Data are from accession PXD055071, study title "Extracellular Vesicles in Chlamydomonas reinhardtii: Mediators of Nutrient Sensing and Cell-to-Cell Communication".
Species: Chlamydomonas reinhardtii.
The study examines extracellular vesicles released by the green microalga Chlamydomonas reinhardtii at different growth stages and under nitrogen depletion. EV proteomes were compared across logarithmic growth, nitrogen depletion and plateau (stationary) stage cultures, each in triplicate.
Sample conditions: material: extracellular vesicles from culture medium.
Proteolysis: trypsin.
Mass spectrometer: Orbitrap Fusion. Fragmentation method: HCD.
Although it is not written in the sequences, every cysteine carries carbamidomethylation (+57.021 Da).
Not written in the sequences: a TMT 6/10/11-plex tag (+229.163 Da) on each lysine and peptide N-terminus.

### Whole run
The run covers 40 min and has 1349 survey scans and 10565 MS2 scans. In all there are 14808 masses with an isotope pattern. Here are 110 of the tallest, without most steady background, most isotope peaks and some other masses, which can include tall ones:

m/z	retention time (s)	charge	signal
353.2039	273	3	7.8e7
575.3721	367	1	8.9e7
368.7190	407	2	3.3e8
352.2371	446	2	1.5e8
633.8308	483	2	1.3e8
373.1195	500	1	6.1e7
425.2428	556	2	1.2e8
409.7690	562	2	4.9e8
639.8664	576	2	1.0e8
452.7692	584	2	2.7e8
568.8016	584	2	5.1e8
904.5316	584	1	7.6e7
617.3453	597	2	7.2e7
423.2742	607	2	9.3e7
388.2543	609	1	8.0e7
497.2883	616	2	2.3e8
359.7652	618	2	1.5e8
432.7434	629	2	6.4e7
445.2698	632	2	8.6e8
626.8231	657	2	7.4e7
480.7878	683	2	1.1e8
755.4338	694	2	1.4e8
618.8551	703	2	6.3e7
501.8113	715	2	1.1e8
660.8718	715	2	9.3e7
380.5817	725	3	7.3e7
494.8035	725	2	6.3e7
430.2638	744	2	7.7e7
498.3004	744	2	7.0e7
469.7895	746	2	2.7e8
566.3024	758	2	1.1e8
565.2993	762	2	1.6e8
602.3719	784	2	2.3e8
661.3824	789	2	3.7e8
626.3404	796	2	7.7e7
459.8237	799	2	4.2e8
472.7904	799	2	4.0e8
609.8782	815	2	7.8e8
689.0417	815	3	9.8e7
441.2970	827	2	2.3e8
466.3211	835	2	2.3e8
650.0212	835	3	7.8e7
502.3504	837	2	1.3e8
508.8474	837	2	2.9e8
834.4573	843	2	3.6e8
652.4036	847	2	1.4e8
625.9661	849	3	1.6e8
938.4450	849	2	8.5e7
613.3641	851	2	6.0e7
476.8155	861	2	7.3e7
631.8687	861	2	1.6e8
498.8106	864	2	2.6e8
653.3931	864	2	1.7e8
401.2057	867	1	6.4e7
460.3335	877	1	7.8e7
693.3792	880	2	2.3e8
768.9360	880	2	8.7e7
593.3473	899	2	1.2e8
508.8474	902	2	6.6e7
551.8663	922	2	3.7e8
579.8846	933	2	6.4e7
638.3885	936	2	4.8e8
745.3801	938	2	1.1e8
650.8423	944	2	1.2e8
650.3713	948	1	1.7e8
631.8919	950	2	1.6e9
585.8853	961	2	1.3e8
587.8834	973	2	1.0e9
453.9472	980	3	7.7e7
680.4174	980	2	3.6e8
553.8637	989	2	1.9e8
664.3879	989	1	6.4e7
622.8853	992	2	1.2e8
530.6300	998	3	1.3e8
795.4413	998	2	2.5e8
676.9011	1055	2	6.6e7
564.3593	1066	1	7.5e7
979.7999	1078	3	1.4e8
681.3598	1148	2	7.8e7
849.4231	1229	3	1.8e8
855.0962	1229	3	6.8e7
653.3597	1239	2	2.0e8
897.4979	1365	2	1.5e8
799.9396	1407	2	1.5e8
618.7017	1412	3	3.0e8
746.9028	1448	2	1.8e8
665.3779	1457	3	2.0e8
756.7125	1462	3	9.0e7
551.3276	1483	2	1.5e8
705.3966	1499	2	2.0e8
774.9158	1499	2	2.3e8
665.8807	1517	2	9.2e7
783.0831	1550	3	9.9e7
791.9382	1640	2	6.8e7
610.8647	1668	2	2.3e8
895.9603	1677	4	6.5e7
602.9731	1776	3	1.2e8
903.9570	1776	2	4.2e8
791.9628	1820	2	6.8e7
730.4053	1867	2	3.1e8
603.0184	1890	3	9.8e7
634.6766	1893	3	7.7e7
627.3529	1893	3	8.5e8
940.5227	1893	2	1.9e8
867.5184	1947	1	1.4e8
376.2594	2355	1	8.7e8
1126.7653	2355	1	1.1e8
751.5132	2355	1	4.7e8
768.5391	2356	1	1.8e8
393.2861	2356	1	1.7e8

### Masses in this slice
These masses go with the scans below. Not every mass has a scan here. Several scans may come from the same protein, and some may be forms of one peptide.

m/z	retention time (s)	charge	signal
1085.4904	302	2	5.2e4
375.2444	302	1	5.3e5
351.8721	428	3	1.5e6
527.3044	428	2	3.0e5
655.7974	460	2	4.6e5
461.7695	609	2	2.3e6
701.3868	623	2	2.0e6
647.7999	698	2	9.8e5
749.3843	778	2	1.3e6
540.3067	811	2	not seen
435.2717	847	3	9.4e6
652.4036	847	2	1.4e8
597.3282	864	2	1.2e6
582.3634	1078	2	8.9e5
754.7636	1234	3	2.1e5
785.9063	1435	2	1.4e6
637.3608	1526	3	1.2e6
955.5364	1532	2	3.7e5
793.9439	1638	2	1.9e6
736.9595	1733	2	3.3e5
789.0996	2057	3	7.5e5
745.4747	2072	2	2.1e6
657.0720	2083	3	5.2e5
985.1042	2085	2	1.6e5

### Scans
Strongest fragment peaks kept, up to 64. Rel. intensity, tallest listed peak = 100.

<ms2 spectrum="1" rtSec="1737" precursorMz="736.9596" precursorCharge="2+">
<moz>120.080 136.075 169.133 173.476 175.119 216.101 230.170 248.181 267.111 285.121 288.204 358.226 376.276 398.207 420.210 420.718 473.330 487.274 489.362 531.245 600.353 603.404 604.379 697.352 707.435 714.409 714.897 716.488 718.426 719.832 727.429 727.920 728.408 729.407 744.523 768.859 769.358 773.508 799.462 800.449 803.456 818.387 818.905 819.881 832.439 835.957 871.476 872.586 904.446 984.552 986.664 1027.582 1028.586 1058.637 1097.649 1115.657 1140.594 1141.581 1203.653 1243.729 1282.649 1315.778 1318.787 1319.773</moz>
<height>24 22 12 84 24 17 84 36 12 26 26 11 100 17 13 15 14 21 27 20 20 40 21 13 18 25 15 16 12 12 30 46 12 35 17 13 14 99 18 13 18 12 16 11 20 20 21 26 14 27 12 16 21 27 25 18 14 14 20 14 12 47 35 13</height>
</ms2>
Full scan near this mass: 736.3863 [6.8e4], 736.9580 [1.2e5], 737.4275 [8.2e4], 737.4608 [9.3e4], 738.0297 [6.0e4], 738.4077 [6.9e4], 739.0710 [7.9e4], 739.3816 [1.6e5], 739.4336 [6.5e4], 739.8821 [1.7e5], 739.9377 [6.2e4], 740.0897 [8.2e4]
Peak labels:
- y1 +K, 376.28
- y2 +L, 489.36
- y5 +AAL, 744.52
- y7 +LE, 986.66
- b2 +GA, 358.23
- b3 +E, 487.27
- b4 +L, 600.35
- b5 +E, 729.41
- b6 +A, 800.45
- b7 +A, 871.48
- b8 +L, 984.55
- b9 +L, 1097.65
- cleaved tag, 230.17
Candidate: GAELEAALLK (confidence 0.99)
Protein: D-lactate dehydrogenase (cytochrome) (CHLRE_06g288700v5, A8J2E9)

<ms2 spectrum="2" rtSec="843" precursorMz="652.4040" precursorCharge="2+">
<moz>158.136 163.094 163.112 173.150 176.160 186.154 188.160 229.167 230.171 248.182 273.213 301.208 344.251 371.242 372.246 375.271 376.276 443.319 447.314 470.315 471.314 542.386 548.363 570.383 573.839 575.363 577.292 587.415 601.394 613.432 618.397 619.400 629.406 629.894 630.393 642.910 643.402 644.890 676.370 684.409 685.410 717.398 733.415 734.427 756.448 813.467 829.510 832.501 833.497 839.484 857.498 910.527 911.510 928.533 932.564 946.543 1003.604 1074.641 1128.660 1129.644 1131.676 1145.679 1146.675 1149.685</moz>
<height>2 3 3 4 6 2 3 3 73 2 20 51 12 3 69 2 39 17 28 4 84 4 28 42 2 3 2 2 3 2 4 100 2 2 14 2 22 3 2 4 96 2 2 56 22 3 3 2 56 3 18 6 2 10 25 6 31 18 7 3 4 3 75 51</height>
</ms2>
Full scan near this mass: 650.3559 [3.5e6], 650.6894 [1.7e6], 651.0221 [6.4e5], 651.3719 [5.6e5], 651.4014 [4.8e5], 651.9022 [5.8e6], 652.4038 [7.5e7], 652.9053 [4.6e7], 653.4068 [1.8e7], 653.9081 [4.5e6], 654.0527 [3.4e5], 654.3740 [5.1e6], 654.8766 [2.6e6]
Peak labels:
- y1 +K, 376.28
- y2 +A, 447.31
- y3 +T, 548.36
- y4 +A, 619.40
- y5 +D, 734.43
- y6 +V, 833.50
- y7 +V, 932.56
- y8 +A, 1003.60
- b1 +A, 301.21
- b2 +A, 372.25
- b3 +V, 471.31
- b4 +V, 570.38
- b5 +D, 685.41
- b6 +A, 756.45
- b7 +T, 857.50
- b8 +A, 928.53
- y4-H2O, 601.39
- y5-NH3, 717.40
- b7-H2O, 839.48
- b8-H2O, 910.53
- a1, 273.21
- a2, 344.25
- a3, 443.32
- a4, 542.39
- p-H2O^2, 643.40
- cleaved tag, 230.17
Candidate: AAVVDATAK (confidence 0.99)
Protein: Pherophorin domain-containing protein (CHLRE_07g330750v5, A0A2K3DJV6)

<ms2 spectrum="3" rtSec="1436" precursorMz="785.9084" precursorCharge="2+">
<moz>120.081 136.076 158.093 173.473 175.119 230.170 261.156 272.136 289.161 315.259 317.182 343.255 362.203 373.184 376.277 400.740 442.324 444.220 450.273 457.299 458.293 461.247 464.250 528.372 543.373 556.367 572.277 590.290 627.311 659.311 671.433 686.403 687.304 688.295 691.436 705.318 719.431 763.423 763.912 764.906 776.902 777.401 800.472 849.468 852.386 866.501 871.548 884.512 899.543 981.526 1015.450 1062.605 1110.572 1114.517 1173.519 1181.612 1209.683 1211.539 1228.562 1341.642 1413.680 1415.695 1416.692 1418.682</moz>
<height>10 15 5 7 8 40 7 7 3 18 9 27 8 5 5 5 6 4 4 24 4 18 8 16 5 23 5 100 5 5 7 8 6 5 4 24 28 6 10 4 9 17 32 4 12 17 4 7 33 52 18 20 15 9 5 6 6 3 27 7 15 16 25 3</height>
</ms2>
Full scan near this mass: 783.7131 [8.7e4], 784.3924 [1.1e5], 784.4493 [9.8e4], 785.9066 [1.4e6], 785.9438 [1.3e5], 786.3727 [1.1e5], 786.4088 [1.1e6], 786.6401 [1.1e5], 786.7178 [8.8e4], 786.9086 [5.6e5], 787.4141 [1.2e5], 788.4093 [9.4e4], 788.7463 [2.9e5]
Peak labels:
- y1 +R, 175.12
- y3 +GG, 289.16
- y5 +AT, 461.25
- y6 +E, 590.29
- y7 +N[+0.9840], 705.32
- y8 +F, 852.39
- y9 +Y, 1015.45
- y10 +V, 1114.52
- y11 +N, 1228.56
- b1 +I, 343.26
- b2 +N, 457.30
- b3 +V, 556.37
- b4 +Y, 719.43
- b5 +F, 866.50
- b6 +N[+0.9840], 981.53
- b7 +E, 1110.57
- b8 +A, 1181.61
- y1-NH3, 158.09
- y3-NH3, 272.14
- y4-NH3, 373.18
- y5-NH3, 444.22
- y6-H2O, 572.28
- y7-H2O, 687.30
- y7-NH3, 688.30
- y11-NH3, 1211.54
- b5-NH3, 849.47
- a1, 315.26
- a3, 528.37
- a4, 691.44
- p-H2O^2, 776.90
- p-NH3^2, 777.40
- imm F, 120.08
- imm Y, 136.08
- cleaved tag, 230.17
Candidate: INVYFN[+0.9840]EATGGR (confidence 0.99)
Protein: Tubulin beta-1/beta-2 chain (TUBB1, P04690)

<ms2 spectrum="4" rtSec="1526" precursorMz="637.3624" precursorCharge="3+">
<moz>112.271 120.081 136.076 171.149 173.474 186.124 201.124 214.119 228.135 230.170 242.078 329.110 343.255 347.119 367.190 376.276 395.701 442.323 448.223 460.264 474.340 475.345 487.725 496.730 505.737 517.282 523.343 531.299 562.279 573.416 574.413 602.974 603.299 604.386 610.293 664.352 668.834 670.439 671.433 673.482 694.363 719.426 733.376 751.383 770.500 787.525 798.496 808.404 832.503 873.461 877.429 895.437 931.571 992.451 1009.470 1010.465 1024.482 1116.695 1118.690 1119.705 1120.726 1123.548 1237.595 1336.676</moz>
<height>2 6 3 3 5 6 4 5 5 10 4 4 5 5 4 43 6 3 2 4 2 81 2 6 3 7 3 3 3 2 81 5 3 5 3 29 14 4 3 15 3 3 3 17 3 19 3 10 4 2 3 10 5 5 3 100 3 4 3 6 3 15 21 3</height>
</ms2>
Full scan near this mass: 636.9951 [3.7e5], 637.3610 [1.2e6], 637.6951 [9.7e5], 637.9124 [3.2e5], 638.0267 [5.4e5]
Peak labels:
- y1 +K, 376.28
- y2 +V, 475.35
- y3 +V, 574.41
- y4 +V, 673.48
- y5 +N, 787.53
- b2 +TE, 460.26
- b3 +G, 517.28
- b4 +F, 664.35
- b5 +S, 751.38
- b6 +G, 808.40
- b7 +S, 895.44
- b8 +D, 1010.47
- b9 +I, 1123.55
- b10 +N, 1237.60
- y5-NH3, 770.50
- b5-H2O, 733.38
- b7-H2O, 877.43
- b8-H2O, 992.45
- int. NV-CO, 186.12
- int. NV, 214.12
- int. IN, 228.14
- int. SGSD, 347.12
- imm F, 120.08
- cleaved tag, 230.17
Candidate: TEGFSGSDINVVVK (confidence 0.99)
Protein: Uncharacterized protein (CHLRE_02g079300v5, A8IAJ1)

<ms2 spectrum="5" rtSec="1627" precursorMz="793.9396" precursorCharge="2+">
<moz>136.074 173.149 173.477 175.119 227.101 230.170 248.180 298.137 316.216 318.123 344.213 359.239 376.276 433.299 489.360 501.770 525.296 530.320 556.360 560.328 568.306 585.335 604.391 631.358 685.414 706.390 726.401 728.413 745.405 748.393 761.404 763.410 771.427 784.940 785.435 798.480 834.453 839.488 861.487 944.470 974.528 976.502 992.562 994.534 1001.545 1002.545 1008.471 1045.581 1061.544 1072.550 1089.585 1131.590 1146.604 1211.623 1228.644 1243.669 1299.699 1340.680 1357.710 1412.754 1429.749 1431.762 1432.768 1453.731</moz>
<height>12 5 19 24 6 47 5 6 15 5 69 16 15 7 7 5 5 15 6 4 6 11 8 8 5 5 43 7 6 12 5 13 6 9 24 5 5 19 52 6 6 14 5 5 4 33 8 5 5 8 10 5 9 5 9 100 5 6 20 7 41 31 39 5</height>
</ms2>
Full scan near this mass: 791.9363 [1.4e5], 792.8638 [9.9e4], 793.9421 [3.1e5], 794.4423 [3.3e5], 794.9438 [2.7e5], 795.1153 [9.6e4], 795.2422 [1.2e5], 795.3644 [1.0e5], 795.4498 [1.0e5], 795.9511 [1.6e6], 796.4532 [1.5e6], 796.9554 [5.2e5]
Peak labels:
- y1 +R, 175.12
- y3 +AL, 359.24
- y5 +PE, 585.34
- y6 +Y, 748.39
- y7 +L, 861.49
- y8 +D, 976.50
- y9 +L, 1089.59
- y10 +G, 1146.60
- y11 +P, 1243.67
- b1 +N, 344.21
- b5, 726.40
- b6 +L, 839.49
- b7 +Y, 1002.55
- b9 +PE, 1228.64
- b10 +A, 1299.70
- b11 +L, 1412.75
- y5-NH3, 568.31
- y9-NH3, 1072.55
- b9-NH3, 1211.62
- a1, 316.22
- p-H2O^2, 784.94
- p-NH3^2, 785.44
- int. PE, 227.10
- int. PEA, 298.14
- imm Y, 136.07
- cleaved tag, 230.17
Candidate: NPGLDLYPEALR (confidence 0.99)
Protein: Uncharacterized protein (CHLRE_12g538100v5, A8IVD4)

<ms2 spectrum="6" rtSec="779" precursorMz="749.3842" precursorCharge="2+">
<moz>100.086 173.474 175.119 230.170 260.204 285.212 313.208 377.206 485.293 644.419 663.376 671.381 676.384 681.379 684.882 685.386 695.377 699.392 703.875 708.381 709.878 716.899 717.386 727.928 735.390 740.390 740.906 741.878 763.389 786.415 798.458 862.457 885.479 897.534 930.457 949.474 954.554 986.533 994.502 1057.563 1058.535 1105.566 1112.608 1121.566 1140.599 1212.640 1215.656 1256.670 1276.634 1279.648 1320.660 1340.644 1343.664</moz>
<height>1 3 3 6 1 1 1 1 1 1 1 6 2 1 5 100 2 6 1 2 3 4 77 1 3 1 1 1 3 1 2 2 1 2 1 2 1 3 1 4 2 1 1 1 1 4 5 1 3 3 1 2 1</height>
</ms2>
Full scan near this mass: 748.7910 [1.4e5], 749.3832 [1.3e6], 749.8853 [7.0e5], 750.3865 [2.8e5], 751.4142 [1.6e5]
Peak labels:
- y1 +R, 175.12
- y7, 735.39
- y9 +VD, 949.47
- y11 +AT, 1121.57
- b1 +M[+15.9949], 377.21
- b5, 763.39
- b6 +V, 862.46
- b9 +VGS, 1105.57
- y7-CH4SO, 671.38
- y8-CH4SO, 786.42
- y9-CH4SO, 885.48
- y10-CH4SO, 986.53
- y11-CH4SO, 1057.56
- b3-CH4SO, 485.29
- b5-CH4SO, 699.39
- b6-CH4SO, 798.46
- p-CH4SO^2, 717.39
- p-H2O^2, 740.39
- cleaved tag, 230.17
Candidate: M[+15.9949]ATVDVVGSAM[+15.9949]R (confidence 0.90)
Protein: SAM domain-containing protein (CHLRE_10g419950v5, A0A2K3D937)

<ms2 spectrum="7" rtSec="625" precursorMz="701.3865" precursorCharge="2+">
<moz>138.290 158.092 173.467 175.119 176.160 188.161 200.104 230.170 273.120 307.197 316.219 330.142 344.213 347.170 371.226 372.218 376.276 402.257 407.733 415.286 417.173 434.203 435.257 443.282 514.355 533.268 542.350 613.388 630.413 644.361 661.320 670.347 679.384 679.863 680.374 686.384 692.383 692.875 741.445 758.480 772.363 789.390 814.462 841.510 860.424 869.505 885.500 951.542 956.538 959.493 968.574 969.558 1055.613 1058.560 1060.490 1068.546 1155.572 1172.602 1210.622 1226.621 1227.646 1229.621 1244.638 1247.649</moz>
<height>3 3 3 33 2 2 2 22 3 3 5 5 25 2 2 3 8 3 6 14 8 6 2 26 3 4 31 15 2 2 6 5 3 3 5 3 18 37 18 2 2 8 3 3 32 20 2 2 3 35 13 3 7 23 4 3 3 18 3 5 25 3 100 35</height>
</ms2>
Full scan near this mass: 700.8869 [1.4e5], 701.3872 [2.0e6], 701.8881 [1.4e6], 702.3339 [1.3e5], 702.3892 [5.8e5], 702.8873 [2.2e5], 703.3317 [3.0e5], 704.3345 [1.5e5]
Peak labels:
- y1 +R, 175.12
- y3 +GD, 347.17
- y4 +S, 434.20
- y5 +V, 533.27
- y7 +QQ, 789.39
- y8 +A, 860.42
- y9 +V, 959.49
- y10 +V, 1058.56
- b1 +N, 344.21
- b2 +V, 443.28
- b3 +V, 542.35
- b4 +A, 613.39
- b5 +Q, 741.45
- b6 +Q, 869.51
- b7 +V, 968.57
- b8 +S, 1055.61
- b10 +GD, 1227.65
- y1-NH3, 158.09
- y2-NH3, 273.12
- y3-NH3, 330.14
- y4-NH3, 417.17
- y7-NH3, 772.36
- b7-NH3, 951.54
- b10-NH3, 1210.62
- a1, 316.22
- a2, 415.29
- a3, 514.36
- a6, 841.51
- p-H2O^2, 692.38
- p-NH3^2, 692.88
- int. AQ, 200.10
- cleaved tag, 230.17
Candidate: NVVAQQVSGDR (confidence 0.99)
Protein: Ubiquitin thioesterase OTU (CHLRE_06g274700v5, A0A2K3DNK4)

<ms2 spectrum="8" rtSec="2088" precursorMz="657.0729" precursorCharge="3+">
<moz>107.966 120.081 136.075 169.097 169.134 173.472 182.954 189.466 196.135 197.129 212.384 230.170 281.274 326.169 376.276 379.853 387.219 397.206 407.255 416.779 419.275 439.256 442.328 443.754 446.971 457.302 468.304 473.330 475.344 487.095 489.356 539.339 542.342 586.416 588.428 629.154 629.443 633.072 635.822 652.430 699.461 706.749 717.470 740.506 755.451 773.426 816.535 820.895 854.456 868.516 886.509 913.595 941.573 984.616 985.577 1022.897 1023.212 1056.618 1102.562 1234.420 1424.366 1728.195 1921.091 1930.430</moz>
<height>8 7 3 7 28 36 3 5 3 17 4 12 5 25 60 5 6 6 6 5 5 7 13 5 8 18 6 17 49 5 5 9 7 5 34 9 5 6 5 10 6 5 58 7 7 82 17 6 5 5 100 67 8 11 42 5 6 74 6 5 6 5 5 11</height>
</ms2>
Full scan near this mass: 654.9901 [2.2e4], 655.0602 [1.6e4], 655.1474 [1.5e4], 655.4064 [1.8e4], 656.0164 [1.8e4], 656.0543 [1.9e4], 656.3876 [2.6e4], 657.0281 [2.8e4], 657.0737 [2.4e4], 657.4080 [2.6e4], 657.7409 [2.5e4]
Peak labels:
- y1 +K, 376.28
- y2 +V, 475.34
- y3 +L, 588.43
- y4 +E, 717.47
- y5 +V, 816.54
- y6 +P, 913.60
- y6^2, 457.30
- y7 +A, 984.62
- b2 +LV, 442.33
- b5 +SED, 773.43
- b6 +L, 886.51
- b7 +V, 985.58
- b8 +A, 1056.62
- y4-H2O, 699.46
- y12-H2O^2, 755.45
- int. AP, 169.10
- int. PV-CO, 169.13
- int. PV, 197.13
- int. PVE, 326.17
- int. APVE, 397.21
- int. PVEL, 439.26
- cleaved tag, 230.17
Candidate: LVSEDLVAPVELVK (confidence 0.99)
Protein: Uncharacterized protein (CHLRE_07g332300v5, A0A2K3DJX6)

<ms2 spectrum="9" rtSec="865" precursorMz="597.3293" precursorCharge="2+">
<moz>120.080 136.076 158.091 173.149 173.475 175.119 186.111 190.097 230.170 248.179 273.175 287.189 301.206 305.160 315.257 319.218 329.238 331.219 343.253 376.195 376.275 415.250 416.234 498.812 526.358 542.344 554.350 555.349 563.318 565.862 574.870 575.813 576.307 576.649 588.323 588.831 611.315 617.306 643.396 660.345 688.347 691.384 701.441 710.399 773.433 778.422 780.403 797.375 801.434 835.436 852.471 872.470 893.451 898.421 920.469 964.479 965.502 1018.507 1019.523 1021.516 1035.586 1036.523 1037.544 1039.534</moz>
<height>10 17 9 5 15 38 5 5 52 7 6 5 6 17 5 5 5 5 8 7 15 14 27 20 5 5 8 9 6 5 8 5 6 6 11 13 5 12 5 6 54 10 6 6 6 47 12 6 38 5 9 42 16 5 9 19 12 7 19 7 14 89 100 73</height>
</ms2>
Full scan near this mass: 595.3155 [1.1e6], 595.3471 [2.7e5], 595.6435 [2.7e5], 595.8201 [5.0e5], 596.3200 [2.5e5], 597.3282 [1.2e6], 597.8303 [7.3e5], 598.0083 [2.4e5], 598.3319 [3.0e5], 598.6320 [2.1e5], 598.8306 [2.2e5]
Peak labels:
- y1 +R, 175.12
- y7, 691.38
- y8 +S, 778.42
- y9 +D, 893.45
- b1 +A, 301.21
- b2 +D, 416.23
- b5 +SGG, 617.31
- b6 +A, 688.35
- b7 +I, 801.43
- b8 +A, 872.47
- b9 +F, 1019.52
- y1-NH3, 158.09
- y2-NH3, 305.16
- y3-NH3, 376.20
- a7, 773.43
- p-H2O^2, 588.32
- imm F, 120.08
- cleaved tag, 230.17
Candidate: ADSGGAIAFR (confidence 0.99)
Protein: Uncharacterized protein (CHLRE_17g728450v5, A0A2K3CQT5)

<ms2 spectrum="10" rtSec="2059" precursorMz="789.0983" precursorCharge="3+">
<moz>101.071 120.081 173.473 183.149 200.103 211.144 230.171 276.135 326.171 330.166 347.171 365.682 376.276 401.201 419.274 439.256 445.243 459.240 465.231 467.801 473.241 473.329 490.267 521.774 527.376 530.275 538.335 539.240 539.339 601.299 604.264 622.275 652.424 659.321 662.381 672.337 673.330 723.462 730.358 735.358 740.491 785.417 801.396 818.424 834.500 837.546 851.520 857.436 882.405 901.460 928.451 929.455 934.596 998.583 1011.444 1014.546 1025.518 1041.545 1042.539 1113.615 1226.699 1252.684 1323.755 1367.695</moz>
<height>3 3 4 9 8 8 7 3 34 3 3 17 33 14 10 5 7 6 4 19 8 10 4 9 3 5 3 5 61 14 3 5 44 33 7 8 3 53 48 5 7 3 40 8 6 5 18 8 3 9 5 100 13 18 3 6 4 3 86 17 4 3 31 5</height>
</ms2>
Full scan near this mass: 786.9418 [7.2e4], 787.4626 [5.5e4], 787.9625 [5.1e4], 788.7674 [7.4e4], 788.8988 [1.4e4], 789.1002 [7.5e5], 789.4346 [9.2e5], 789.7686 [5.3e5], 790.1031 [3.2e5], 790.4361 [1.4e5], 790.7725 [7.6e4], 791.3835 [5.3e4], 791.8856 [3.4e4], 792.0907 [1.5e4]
Peak labels:
- y1 +K, 376.28
- y2 +Y, 539.34
- y3 +L, 652.42
- y4 +A, 723.46
- y5 +Q, 851.52
- y6 +F, 998.58
- y7 +D, 1113.62
- y8 +L, 1226.70
- y9 +P, 1323.76
- y9^2, 662.38
- b2 +ND, 459.24
- b3 +A, 530.28
- b4 +E, 659.32
- b5 +A, 730.36
- b6 +A, 801.40
- b7 +Q, 929.46
- b8 +L, 1042.54
- b10 +PL, 1252.68
- b11 +D, 1367.70
- y5-NH3, 834.50
- b8-NH3, 1025.52
- a7, 901.46
- a8, 1014.55
- int. LP-CO, 183.15
- int. AQ, 200.10
- int. LP, 211.14
- int. FQ, 276.14
- int. PLD, 326.17
- int. FQA, 347.17
- int. LPLD, 439.26
- int. PLDF, 473.24
- int. PLDFQ, 601.30
- int. PLDFQA, 672.34
- imm Q, 101.07
- imm F, 120.08
- cleaved tag, 230.17
Candidate: NDAEAAQLPLDFQALYK (confidence 0.99)
Protein: Protein kinase domain-containing protein (CHLRE_16g664850v5, A0A2K3CTS3)

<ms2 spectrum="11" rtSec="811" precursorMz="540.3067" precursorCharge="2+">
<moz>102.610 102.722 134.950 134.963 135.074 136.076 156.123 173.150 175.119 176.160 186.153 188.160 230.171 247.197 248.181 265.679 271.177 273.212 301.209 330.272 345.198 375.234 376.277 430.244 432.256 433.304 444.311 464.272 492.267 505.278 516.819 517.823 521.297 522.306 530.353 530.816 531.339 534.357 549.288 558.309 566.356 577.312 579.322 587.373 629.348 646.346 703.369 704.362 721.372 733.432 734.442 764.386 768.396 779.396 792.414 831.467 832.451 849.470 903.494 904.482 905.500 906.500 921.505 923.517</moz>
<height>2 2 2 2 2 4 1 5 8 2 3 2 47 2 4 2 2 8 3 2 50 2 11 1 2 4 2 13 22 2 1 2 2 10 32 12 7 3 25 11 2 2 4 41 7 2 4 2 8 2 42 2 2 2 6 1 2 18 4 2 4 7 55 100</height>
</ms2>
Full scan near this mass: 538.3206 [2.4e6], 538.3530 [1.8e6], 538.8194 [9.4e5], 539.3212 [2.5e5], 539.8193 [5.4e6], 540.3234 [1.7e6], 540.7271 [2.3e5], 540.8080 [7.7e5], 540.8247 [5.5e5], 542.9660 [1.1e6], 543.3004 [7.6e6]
Peak labels:
- y1 +R, 175.12
- y4 +AYL, 522.31
- b1 +A, 301.21
- b4 +AAD, 558.31
- b5 +A, 629.35
- b6 +Y, 792.41
- b7 +L, 905.50
- y2-NH3, 271.18
- y4-NH3, 505.28
- a1, 273.21
- imm Y, 136.08
- cleaved tag, 230.17
Candidate: AAADAYLR (confidence 0.60)
Protein: Uncharacterized protein (CHLRE_06g278225v5, A0A2K3DP68), if the peptide is right

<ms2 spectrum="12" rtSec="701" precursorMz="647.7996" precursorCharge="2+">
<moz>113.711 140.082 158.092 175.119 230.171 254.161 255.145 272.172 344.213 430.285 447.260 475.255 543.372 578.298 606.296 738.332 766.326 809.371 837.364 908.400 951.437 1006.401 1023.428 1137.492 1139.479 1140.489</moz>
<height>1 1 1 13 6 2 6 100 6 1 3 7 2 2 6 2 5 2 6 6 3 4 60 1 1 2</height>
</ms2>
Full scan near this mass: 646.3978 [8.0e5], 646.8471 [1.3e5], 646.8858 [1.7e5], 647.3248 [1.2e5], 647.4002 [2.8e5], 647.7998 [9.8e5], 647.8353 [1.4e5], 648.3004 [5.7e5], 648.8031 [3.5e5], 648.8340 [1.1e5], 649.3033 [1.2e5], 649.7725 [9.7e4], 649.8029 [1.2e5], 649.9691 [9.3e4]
Peak labels:
- y1 +R, 175.12
- y2 +P, 272.17
- b1 +N, 344.21
- b2 +M, 475.26
- b3 +M, 606.30
- b4 +C, 766.33
- b5 +A, 837.36
- b6 +A, 908.40
- b7 +D, 1023.43
- y1-NH3, 158.09
- y2-H2O, 254.16
- y2-NH3, 255.15
- b7-NH3, 1006.40
- a2, 447.26
- a3, 578.30
- a4, 738.33
- a5, 809.37
- cleaved tag, 230.17
Candidate: NMMCAADPR (confidence 0.99)
Protein: Tubulin beta-1/beta-2 chain (TUBB1, P04690)

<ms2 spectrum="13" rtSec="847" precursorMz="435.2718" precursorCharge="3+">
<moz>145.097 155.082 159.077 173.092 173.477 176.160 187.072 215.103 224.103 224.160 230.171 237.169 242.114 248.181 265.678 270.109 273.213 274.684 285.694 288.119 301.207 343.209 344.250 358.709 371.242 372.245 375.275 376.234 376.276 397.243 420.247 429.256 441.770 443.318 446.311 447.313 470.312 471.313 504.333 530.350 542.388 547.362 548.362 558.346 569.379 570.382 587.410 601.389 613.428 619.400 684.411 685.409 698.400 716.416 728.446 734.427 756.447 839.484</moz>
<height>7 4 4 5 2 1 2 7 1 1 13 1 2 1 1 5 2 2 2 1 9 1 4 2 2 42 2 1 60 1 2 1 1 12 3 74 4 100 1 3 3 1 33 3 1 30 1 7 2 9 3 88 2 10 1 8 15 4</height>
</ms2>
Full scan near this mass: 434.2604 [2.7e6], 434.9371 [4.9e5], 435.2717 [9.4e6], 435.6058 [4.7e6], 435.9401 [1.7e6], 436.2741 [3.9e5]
Same neutral mass as scan 2, at another charge and at about the same time. Shared peaks include scan 2's b4, b5, b6, y1, y2, y3, y4 and y5.
Peak labels:
- y1 +K, 376.28
- y2 +A, 447.31
- y2^2, 224.16
- y3 +T, 548.36
- y3^2, 274.68
- y4 +A, 619.40
- y5 +D, 734.43
- b1 +A, 301.21
- b2 +A, 372.25
- b3 +V, 471.31
- b4 +V, 570.38
- b5 +D, 685.41
- b6 +A, 756.45
- y3-H2O, 530.35
- y3-H2O^2, 265.68
- y4-H2O, 601.39
- y5-H2O, 716.42
- y5-H2O^2, 358.71
- b7-H2O, 839.48
- a1, 273.21
- a2, 344.25
- a3, 443.32
- a4, 542.39
- int. AT-CO, 145.10
- int. AT-H2O, 155.08
- int. DA-CO, 159.08
- int. AT, 173.09
- int. DA, 187.07
- int. VD, 215.10
- int. DAT-H2O, 270.11
- int. DAT, 288.12
- cleaved tag, 230.17
Candidate: AAVVDATAK (confidence 0.99)
Protein: Pherophorin domain-containing protein (CHLRE_07g330750v5, A0A2K3DJV6)

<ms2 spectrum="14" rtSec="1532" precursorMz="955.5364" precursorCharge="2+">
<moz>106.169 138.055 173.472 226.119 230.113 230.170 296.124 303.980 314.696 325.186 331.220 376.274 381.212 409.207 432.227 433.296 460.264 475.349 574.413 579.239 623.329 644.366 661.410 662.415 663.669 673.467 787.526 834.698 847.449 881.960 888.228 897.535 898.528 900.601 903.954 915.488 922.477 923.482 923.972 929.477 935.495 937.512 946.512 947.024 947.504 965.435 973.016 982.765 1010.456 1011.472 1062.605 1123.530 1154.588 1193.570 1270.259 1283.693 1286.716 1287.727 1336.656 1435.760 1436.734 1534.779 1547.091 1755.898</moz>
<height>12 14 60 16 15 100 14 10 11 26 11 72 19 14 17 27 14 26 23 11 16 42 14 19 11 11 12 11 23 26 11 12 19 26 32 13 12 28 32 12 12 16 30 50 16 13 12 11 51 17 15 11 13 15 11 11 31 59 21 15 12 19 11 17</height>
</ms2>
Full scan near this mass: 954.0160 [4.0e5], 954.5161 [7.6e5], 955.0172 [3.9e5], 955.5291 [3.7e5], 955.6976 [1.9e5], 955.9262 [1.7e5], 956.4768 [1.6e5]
The same neutral mass as scan 4, in a different charge state and at about the same time. The peaks in common include scan 4's b2, b8, b9, y1, y2, y3 and y5.
Peak labels:
- y1 +K, 376.27
- y2 +V, 475.35
- y3 +V, 574.41
- y5 +NV, 787.53
- y6 +I, 900.60
- b1 +T, 331.22
- b2 +E, 460.26
- b8, 1010.46
- b9 +I, 1123.53
- b11 +NV, 1336.66
- b13 +VV, 1534.78
- p-H2O^2, 946.51
- p-NH3^2, 947.02
- cleaved tag, 230.17
Candidate: TEGFSGSDINVVVK (confidence 0.85)
Protein: Uncharacterized protein (CHLRE_02g079300v5, A8IAJ1)

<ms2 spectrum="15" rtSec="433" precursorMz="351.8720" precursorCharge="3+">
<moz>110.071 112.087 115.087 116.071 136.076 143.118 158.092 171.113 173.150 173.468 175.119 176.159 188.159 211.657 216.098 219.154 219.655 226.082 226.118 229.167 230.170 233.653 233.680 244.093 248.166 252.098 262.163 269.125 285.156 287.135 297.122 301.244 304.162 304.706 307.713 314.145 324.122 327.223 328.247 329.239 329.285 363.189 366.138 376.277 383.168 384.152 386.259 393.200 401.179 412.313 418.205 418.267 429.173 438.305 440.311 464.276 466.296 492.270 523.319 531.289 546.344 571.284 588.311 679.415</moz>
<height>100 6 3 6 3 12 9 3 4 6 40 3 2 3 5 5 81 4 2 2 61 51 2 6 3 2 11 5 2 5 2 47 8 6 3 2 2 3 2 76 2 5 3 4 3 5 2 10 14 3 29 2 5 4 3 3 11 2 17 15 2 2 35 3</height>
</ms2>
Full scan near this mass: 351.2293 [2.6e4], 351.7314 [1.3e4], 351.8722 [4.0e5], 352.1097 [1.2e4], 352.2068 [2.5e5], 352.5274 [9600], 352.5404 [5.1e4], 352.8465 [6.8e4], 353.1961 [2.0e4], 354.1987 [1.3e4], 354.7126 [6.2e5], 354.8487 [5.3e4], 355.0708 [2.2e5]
Peak labels:
- y1 +R, 175.12
- y2 +E, 304.16
- y3 +N, 418.21
- y4 +L, 531.29
- y5 +G, 588.31
- y6^2 +H, 363.19
- b1 +V, 329.24
- b2 +H, 466.30
- b2^2, 233.65
- b3 +G, 523.32
- b3^2, 262.16
- y1-NH3, 158.09
- y2-NH3, 287.14
- y3-NH3, 401.18
- y5-NH3, 571.28
- a1, 301.24
- a2, 438.31
- int. GL-CO, 143.12
- int. GL, 171.11
- int. NE-CO, 216.10
- int. NE-H2O, 226.08
- int. NE, 244.09
- int. GLN, 285.16
- imm H, 110.07
- imm R-NH3, 112.09
- cleaved tag, 230.17
Candidate: VHGLNER (confidence 0.95)
Protein: Peptidase M20 dimerisation domain-containing protein (CHLRE_06g271700v5, A0A2K3DNF2)

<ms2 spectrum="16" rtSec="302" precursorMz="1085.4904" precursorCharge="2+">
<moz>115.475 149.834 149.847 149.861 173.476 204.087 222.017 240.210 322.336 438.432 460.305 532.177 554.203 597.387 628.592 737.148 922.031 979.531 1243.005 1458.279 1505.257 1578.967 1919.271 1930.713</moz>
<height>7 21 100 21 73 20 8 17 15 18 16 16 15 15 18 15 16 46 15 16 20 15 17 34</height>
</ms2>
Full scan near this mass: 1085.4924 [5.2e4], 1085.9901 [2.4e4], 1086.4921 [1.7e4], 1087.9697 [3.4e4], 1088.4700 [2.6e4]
Peak labels: -
Candidate: no confident match

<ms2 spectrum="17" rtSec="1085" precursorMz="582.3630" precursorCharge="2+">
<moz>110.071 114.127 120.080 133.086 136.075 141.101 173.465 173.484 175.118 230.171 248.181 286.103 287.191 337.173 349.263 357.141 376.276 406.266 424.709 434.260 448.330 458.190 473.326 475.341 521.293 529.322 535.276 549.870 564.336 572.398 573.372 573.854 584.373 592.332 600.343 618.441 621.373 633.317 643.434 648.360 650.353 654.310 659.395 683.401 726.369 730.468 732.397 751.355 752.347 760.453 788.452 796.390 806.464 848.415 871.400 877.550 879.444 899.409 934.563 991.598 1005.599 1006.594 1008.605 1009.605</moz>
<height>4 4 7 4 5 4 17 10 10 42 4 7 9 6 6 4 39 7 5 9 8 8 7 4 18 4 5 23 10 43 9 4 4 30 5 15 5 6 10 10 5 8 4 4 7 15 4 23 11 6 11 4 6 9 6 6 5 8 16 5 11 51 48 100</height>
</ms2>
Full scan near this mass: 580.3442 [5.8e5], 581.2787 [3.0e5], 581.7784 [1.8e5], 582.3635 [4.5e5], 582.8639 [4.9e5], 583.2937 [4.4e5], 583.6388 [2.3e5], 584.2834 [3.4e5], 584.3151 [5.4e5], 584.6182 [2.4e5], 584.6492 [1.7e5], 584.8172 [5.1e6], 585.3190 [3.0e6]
Peak labels:
- y1 +K, 376.28
- y2 +V, 475.34
- y3 +P, 572.40
- y4 +A, 643.43
- y5 +S, 730.47
- b1 +G, 287.19
- b2 +F, 434.26
- b3 +S, 521.29
- b4 +A, 592.33
- b6 +PV, 788.45
- a2, 406.27
- a4, 564.34
- a6, 760.45
- p-NH3^2, 573.85
- imm F, 120.08
- cleaved tag, 230.17
Candidate: GFSAPVK (confidence 0.99)
Protein: Uncharacterized protein (CHLRE_04g213250v5, A0A2K3DTW7)

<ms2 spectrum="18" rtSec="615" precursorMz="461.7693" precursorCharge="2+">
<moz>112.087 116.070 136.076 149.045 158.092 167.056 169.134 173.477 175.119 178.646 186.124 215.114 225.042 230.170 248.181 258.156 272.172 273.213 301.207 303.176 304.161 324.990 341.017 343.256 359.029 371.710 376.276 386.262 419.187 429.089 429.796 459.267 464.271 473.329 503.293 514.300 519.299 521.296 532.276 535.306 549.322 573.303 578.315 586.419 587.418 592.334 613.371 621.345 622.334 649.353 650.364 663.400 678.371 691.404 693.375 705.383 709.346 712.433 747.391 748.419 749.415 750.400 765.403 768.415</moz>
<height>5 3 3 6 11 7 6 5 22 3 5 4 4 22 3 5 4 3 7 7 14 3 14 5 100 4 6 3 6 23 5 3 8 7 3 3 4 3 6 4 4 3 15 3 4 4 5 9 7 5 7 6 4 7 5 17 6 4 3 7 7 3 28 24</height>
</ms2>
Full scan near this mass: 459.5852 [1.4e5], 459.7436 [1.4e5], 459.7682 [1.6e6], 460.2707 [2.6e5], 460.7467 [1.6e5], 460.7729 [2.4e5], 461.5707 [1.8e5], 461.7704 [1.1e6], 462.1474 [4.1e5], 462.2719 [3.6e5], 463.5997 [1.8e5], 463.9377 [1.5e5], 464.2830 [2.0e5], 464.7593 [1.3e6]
Peak labels:
- y1 +R, 175.12
- y5, 459.27
- y6 +Y, 622.33
- b1 +A, 301.21
- b2 +Y, 464.27
- b3 +G, 521.30
- b4 +G, 578.32
- b5 +L, 691.40
- b6 +G, 748.42
- y1-NH3, 158.09
- y2-NH3, 215.11
- a1, 273.21
- a5, 663.40
- imm R-NH3, 112.09
- imm Y, 136.08
- cleaved tag, 230.17
Candidate: AYGGLGR (confidence 0.80)
Protein: Protein kinase domain-containing protein (CHLRE_16g664850v5, A0A2K3CTS3), if the peptide is right

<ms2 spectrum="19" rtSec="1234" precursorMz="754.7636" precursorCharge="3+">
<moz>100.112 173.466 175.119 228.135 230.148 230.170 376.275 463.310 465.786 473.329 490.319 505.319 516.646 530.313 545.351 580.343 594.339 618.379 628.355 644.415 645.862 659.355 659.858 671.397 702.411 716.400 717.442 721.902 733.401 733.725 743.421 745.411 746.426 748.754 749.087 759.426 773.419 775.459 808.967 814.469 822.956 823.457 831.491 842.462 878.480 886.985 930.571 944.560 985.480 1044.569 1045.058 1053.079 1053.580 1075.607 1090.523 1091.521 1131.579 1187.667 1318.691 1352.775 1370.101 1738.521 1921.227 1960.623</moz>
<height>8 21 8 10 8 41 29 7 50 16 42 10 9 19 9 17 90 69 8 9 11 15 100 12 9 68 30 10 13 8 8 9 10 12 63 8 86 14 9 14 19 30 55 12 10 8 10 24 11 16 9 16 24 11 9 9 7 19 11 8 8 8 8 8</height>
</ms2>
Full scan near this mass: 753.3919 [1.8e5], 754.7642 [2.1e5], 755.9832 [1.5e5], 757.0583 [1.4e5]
Peak labels:
- y1 +K, 376.28
- y2 +N, 490.32
- y3 +Q, 618.38
- y4 +V, 717.44
- y5 +N, 831.49
- y6 +L, 944.56
- y7 +M, 1075.61
- b4, 930.57
- b4^2, 465.79
- b5^2 +E, 530.31
- b6 +Q, 1187.67
- b6^2, 594.34
- b7 +M, 1318.69
- b7^2, 659.86
- b8^2 +L, 716.40
- b9^2 +N, 773.42
- b10^2 +V, 822.96
- b11^2 +Q, 886.99
- y5-NH3, 814.47
- b11-NH3^2, 878.48
- p-H2O^3, 748.75
- p-NH3^3, 749.09
- int. LN, 228.14
- cleaved tag, 230.17
- b10^2 13C, 823.46
Candidate: KEVDEQMLNVQNK (confidence 0.99)
Protein: Tubulin beta-1/beta-2 chain (TUBB1, P04690)

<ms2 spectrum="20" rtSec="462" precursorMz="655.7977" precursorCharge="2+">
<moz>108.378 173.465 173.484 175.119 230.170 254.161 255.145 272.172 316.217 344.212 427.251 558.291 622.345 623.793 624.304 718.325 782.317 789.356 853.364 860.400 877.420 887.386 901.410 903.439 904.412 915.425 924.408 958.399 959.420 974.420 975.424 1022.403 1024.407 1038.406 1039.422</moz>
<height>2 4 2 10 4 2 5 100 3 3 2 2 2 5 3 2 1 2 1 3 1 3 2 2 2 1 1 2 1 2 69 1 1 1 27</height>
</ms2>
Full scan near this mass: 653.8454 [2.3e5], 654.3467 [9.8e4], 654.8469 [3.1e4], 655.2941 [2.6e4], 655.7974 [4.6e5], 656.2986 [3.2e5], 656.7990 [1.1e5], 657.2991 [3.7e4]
Compared with scan 12, this peptide measures about 16.00 Da heavier. Shared peaks include scan 12's b1, y1 and y2. Shifted by that mass: that scan's b4 to 782.32, b5 to 853.36, b6 to 924.41, b7 to 1039.42.
Peak labels:
- y1 +R, 175.12
- y2 +P, 272.17
- b1 +N, 344.21
- b4 +MM[+15.9949]C, 782.32
- b5 +A, 853.36
- b6 +A, 924.41
- b7 +D, 1039.42
- y2-H2O, 254.16
- y2-NH3, 255.15
- b3-CH4SO, 558.29
- b4-CH4SO, 718.33
- b5-CH4SO, 789.36
- b6-CH4SO, 860.40
- b7-CH4SO, 975.42
- b7-NH3, 1022.40
- a1, 316.22
- cleaved tag, 230.17
Candidate: NMM[+15.9949]CAADPR (confidence 0.50); alternatively NM[+15.9949]MCAADPR (confidence 0.45)
These differ only in where the modification sits.
Protein: Tubulin beta-1/beta-2 chain (TUBB1, P04690)

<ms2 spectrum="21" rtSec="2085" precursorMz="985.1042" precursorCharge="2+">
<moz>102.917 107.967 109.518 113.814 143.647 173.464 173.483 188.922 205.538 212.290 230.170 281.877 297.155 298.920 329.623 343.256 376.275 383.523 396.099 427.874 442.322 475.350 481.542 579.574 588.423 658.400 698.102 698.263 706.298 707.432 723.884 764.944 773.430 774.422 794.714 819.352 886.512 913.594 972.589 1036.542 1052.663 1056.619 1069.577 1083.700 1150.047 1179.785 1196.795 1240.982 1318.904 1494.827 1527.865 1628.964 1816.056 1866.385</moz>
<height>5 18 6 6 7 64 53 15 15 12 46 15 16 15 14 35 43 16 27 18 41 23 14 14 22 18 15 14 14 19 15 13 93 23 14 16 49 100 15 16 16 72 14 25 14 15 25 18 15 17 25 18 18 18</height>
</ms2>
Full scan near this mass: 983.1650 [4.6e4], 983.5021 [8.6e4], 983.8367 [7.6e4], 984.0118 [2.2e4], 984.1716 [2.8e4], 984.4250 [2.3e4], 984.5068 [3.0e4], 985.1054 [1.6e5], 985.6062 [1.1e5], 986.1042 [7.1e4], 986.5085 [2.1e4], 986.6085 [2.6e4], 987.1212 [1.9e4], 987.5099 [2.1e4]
Same neutral mass as scan 8, in a different charge state and at about the same time. Shared peaks include scan 8's b2, b5, b6, b8, y1, y2, y3 and y6.
Peak labels:
- y1 +K, 376.28
- y2 +V, 475.35
- y3 +L, 588.42
- y6 +PVE, 913.59
- y8 +VA, 1083.70
- y9 +L, 1196.80
- y12 +SED, 1527.87
- b1 +L, 343.26
- b2 +V, 442.32
- b4 +SE, 658.40
- b5 +D, 773.43
- b6 +L, 886.51
- b8 +VA, 1056.62
- cleaved tag, 230.17
Candidate: LVSEDLVAPVELVK (confidence 0.99)
Protein: Uncharacterized protein (CHLRE_07g332300v5, A0A2K3DJX6)

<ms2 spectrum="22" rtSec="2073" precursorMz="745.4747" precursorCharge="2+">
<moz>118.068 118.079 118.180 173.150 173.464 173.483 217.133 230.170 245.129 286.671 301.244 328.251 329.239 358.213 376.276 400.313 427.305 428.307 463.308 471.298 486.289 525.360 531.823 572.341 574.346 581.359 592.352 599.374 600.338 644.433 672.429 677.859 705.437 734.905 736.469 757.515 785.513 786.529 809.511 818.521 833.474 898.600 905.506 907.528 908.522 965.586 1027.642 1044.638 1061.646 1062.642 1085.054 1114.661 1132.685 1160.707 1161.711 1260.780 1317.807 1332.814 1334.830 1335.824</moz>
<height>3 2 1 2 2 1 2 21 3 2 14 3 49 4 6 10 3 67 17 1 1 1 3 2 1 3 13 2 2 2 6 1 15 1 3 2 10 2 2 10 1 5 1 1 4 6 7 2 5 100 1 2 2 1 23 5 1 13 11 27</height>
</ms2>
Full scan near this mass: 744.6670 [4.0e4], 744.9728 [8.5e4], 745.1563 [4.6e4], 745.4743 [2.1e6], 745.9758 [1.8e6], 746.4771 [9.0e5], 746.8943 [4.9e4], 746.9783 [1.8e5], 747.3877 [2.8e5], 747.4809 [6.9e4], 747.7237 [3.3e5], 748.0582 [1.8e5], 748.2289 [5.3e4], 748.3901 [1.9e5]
Peak labels:
- y1 +K, 376.28
- y2 +S, 463.31
- y3 +E, 592.35
- y4 +L, 705.44
- y5 +L, 818.52
- y6 +F, 965.59
- y7 +P, 1062.64
- y7^2, 531.82
- y8 +V, 1161.71
- y8^2, 581.36
- b1 +V, 329.24
- b2 +V, 428.31
- b3 +P, 525.36
- b4 +F, 672.43
- b5 +L, 785.51
- b6 +L, 898.60
- b7 +E, 1027.64
- y3-H2O, 574.35
- y7-H2O, 1044.64
- a1, 301.24
- a2, 400.31
- a4, 644.43
- a5, 757.52
- p-H2O^2, 736.47
- int. PF-CO, 217.13
- int. PF, 245.13
- int. PFL, 358.21
- int. PFLL, 471.30
- int. PFLLE, 600.34
- cleaved tag, 230.17
Candidate: VVPFLLESK (confidence 0.99)
Protein: DJ-1/PfpI domain-containing protein (CHLRE_01g004900v5, A0A2K3E4Y8)

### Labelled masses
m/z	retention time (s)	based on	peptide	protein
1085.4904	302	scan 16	no label	-
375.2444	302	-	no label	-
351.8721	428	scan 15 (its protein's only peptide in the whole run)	VHGLNER	Peptidase M20 dimerisation domain-containing protein (A0A2K3DNF2) (rests on one peptide)
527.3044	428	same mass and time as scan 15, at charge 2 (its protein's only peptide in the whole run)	VHGLNER	Peptidase M20 dimerisation domain-containing protein (A0A2K3DNF2) (rests on one peptide)
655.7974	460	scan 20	NMM[+15.9949]CAADPR (site uncertain)	TUBB1
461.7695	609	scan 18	AYGGLGR (uncertain)	Protein kinase domain-containing protein (A0A2K3CTS3), if the peptide is right
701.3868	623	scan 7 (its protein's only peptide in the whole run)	NVVAQQVSGDR	Ubiquitin thioesterase OTU (A0A2K3DNK4) (rests on one peptide)
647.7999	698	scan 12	NMMCAADPR	TUBB1
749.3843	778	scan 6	M[+15.9949]ATVDVVGSAM[+15.9949]R	SAM domain-containing protein (A0A2K3D937)
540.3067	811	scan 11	AAADAYLR (uncertain)	Uncharacterized protein (A0A2K3DP68), if the peptide is right
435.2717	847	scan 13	AAVVDATAK	Pherophorin domain-containing protein (A0A2K3DJV6)
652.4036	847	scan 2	AAVVDATAK	Pherophorin domain-containing protein (A0A2K3DJV6)
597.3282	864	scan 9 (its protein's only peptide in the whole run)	ADSGGAIAFR	Uncharacterized protein (A0A2K3CQT5) (rests on one peptide)
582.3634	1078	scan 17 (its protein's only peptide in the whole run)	GFSAPVK	Uncharacterized protein (A0A2K3DTW7) (rests on one peptide)
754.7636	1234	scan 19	KEVDEQMLNVQNK	TUBB1
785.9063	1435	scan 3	INVYFN[+0.9840]EATGGR	TUBB1
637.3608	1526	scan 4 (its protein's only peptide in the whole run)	TEGFSGSDINVVVK	Uncharacterized protein (A8IAJ1) (rests on one peptide)
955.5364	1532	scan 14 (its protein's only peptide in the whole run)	TEGFSGSDINVVVK	Uncharacterized protein (A8IAJ1) (rests on one peptide)
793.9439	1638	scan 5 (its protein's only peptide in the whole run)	NPGLDLYPEALR	Uncharacterized protein (A8IVD4) (rests on one peptide)
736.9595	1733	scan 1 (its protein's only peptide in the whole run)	GAELEAALLK	D-lactate dehydrogenase (cytochrome) (A8J2E9) (rests on one peptide)
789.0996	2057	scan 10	NDAEAAQLPLDFQALYK	Protein kinase domain-containing protein (A0A2K3CTS3)
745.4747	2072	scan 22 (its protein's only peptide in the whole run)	VVPFLLESK	DJ-1/PfpI domain-containing protein (A0A2K3E4Y8) (rests on one peptide)
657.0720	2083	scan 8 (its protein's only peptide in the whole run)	LVSEDLVAPVELVK	Uncharacterized protein (A0A2K3DJX6) (rests on one peptide)
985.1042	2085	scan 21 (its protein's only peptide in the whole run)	LVSEDLVAPVELVK	Uncharacterized protein (A0A2K3DJX6) (rests on one peptide)

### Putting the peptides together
- Scans 3, 12, 19 and 20: 3 peptides of Tubulin beta-1/beta-2 chain (TUBB1, P04690). These scans cover residues 47-58, 298-306 and 324-336 of its 443 residues.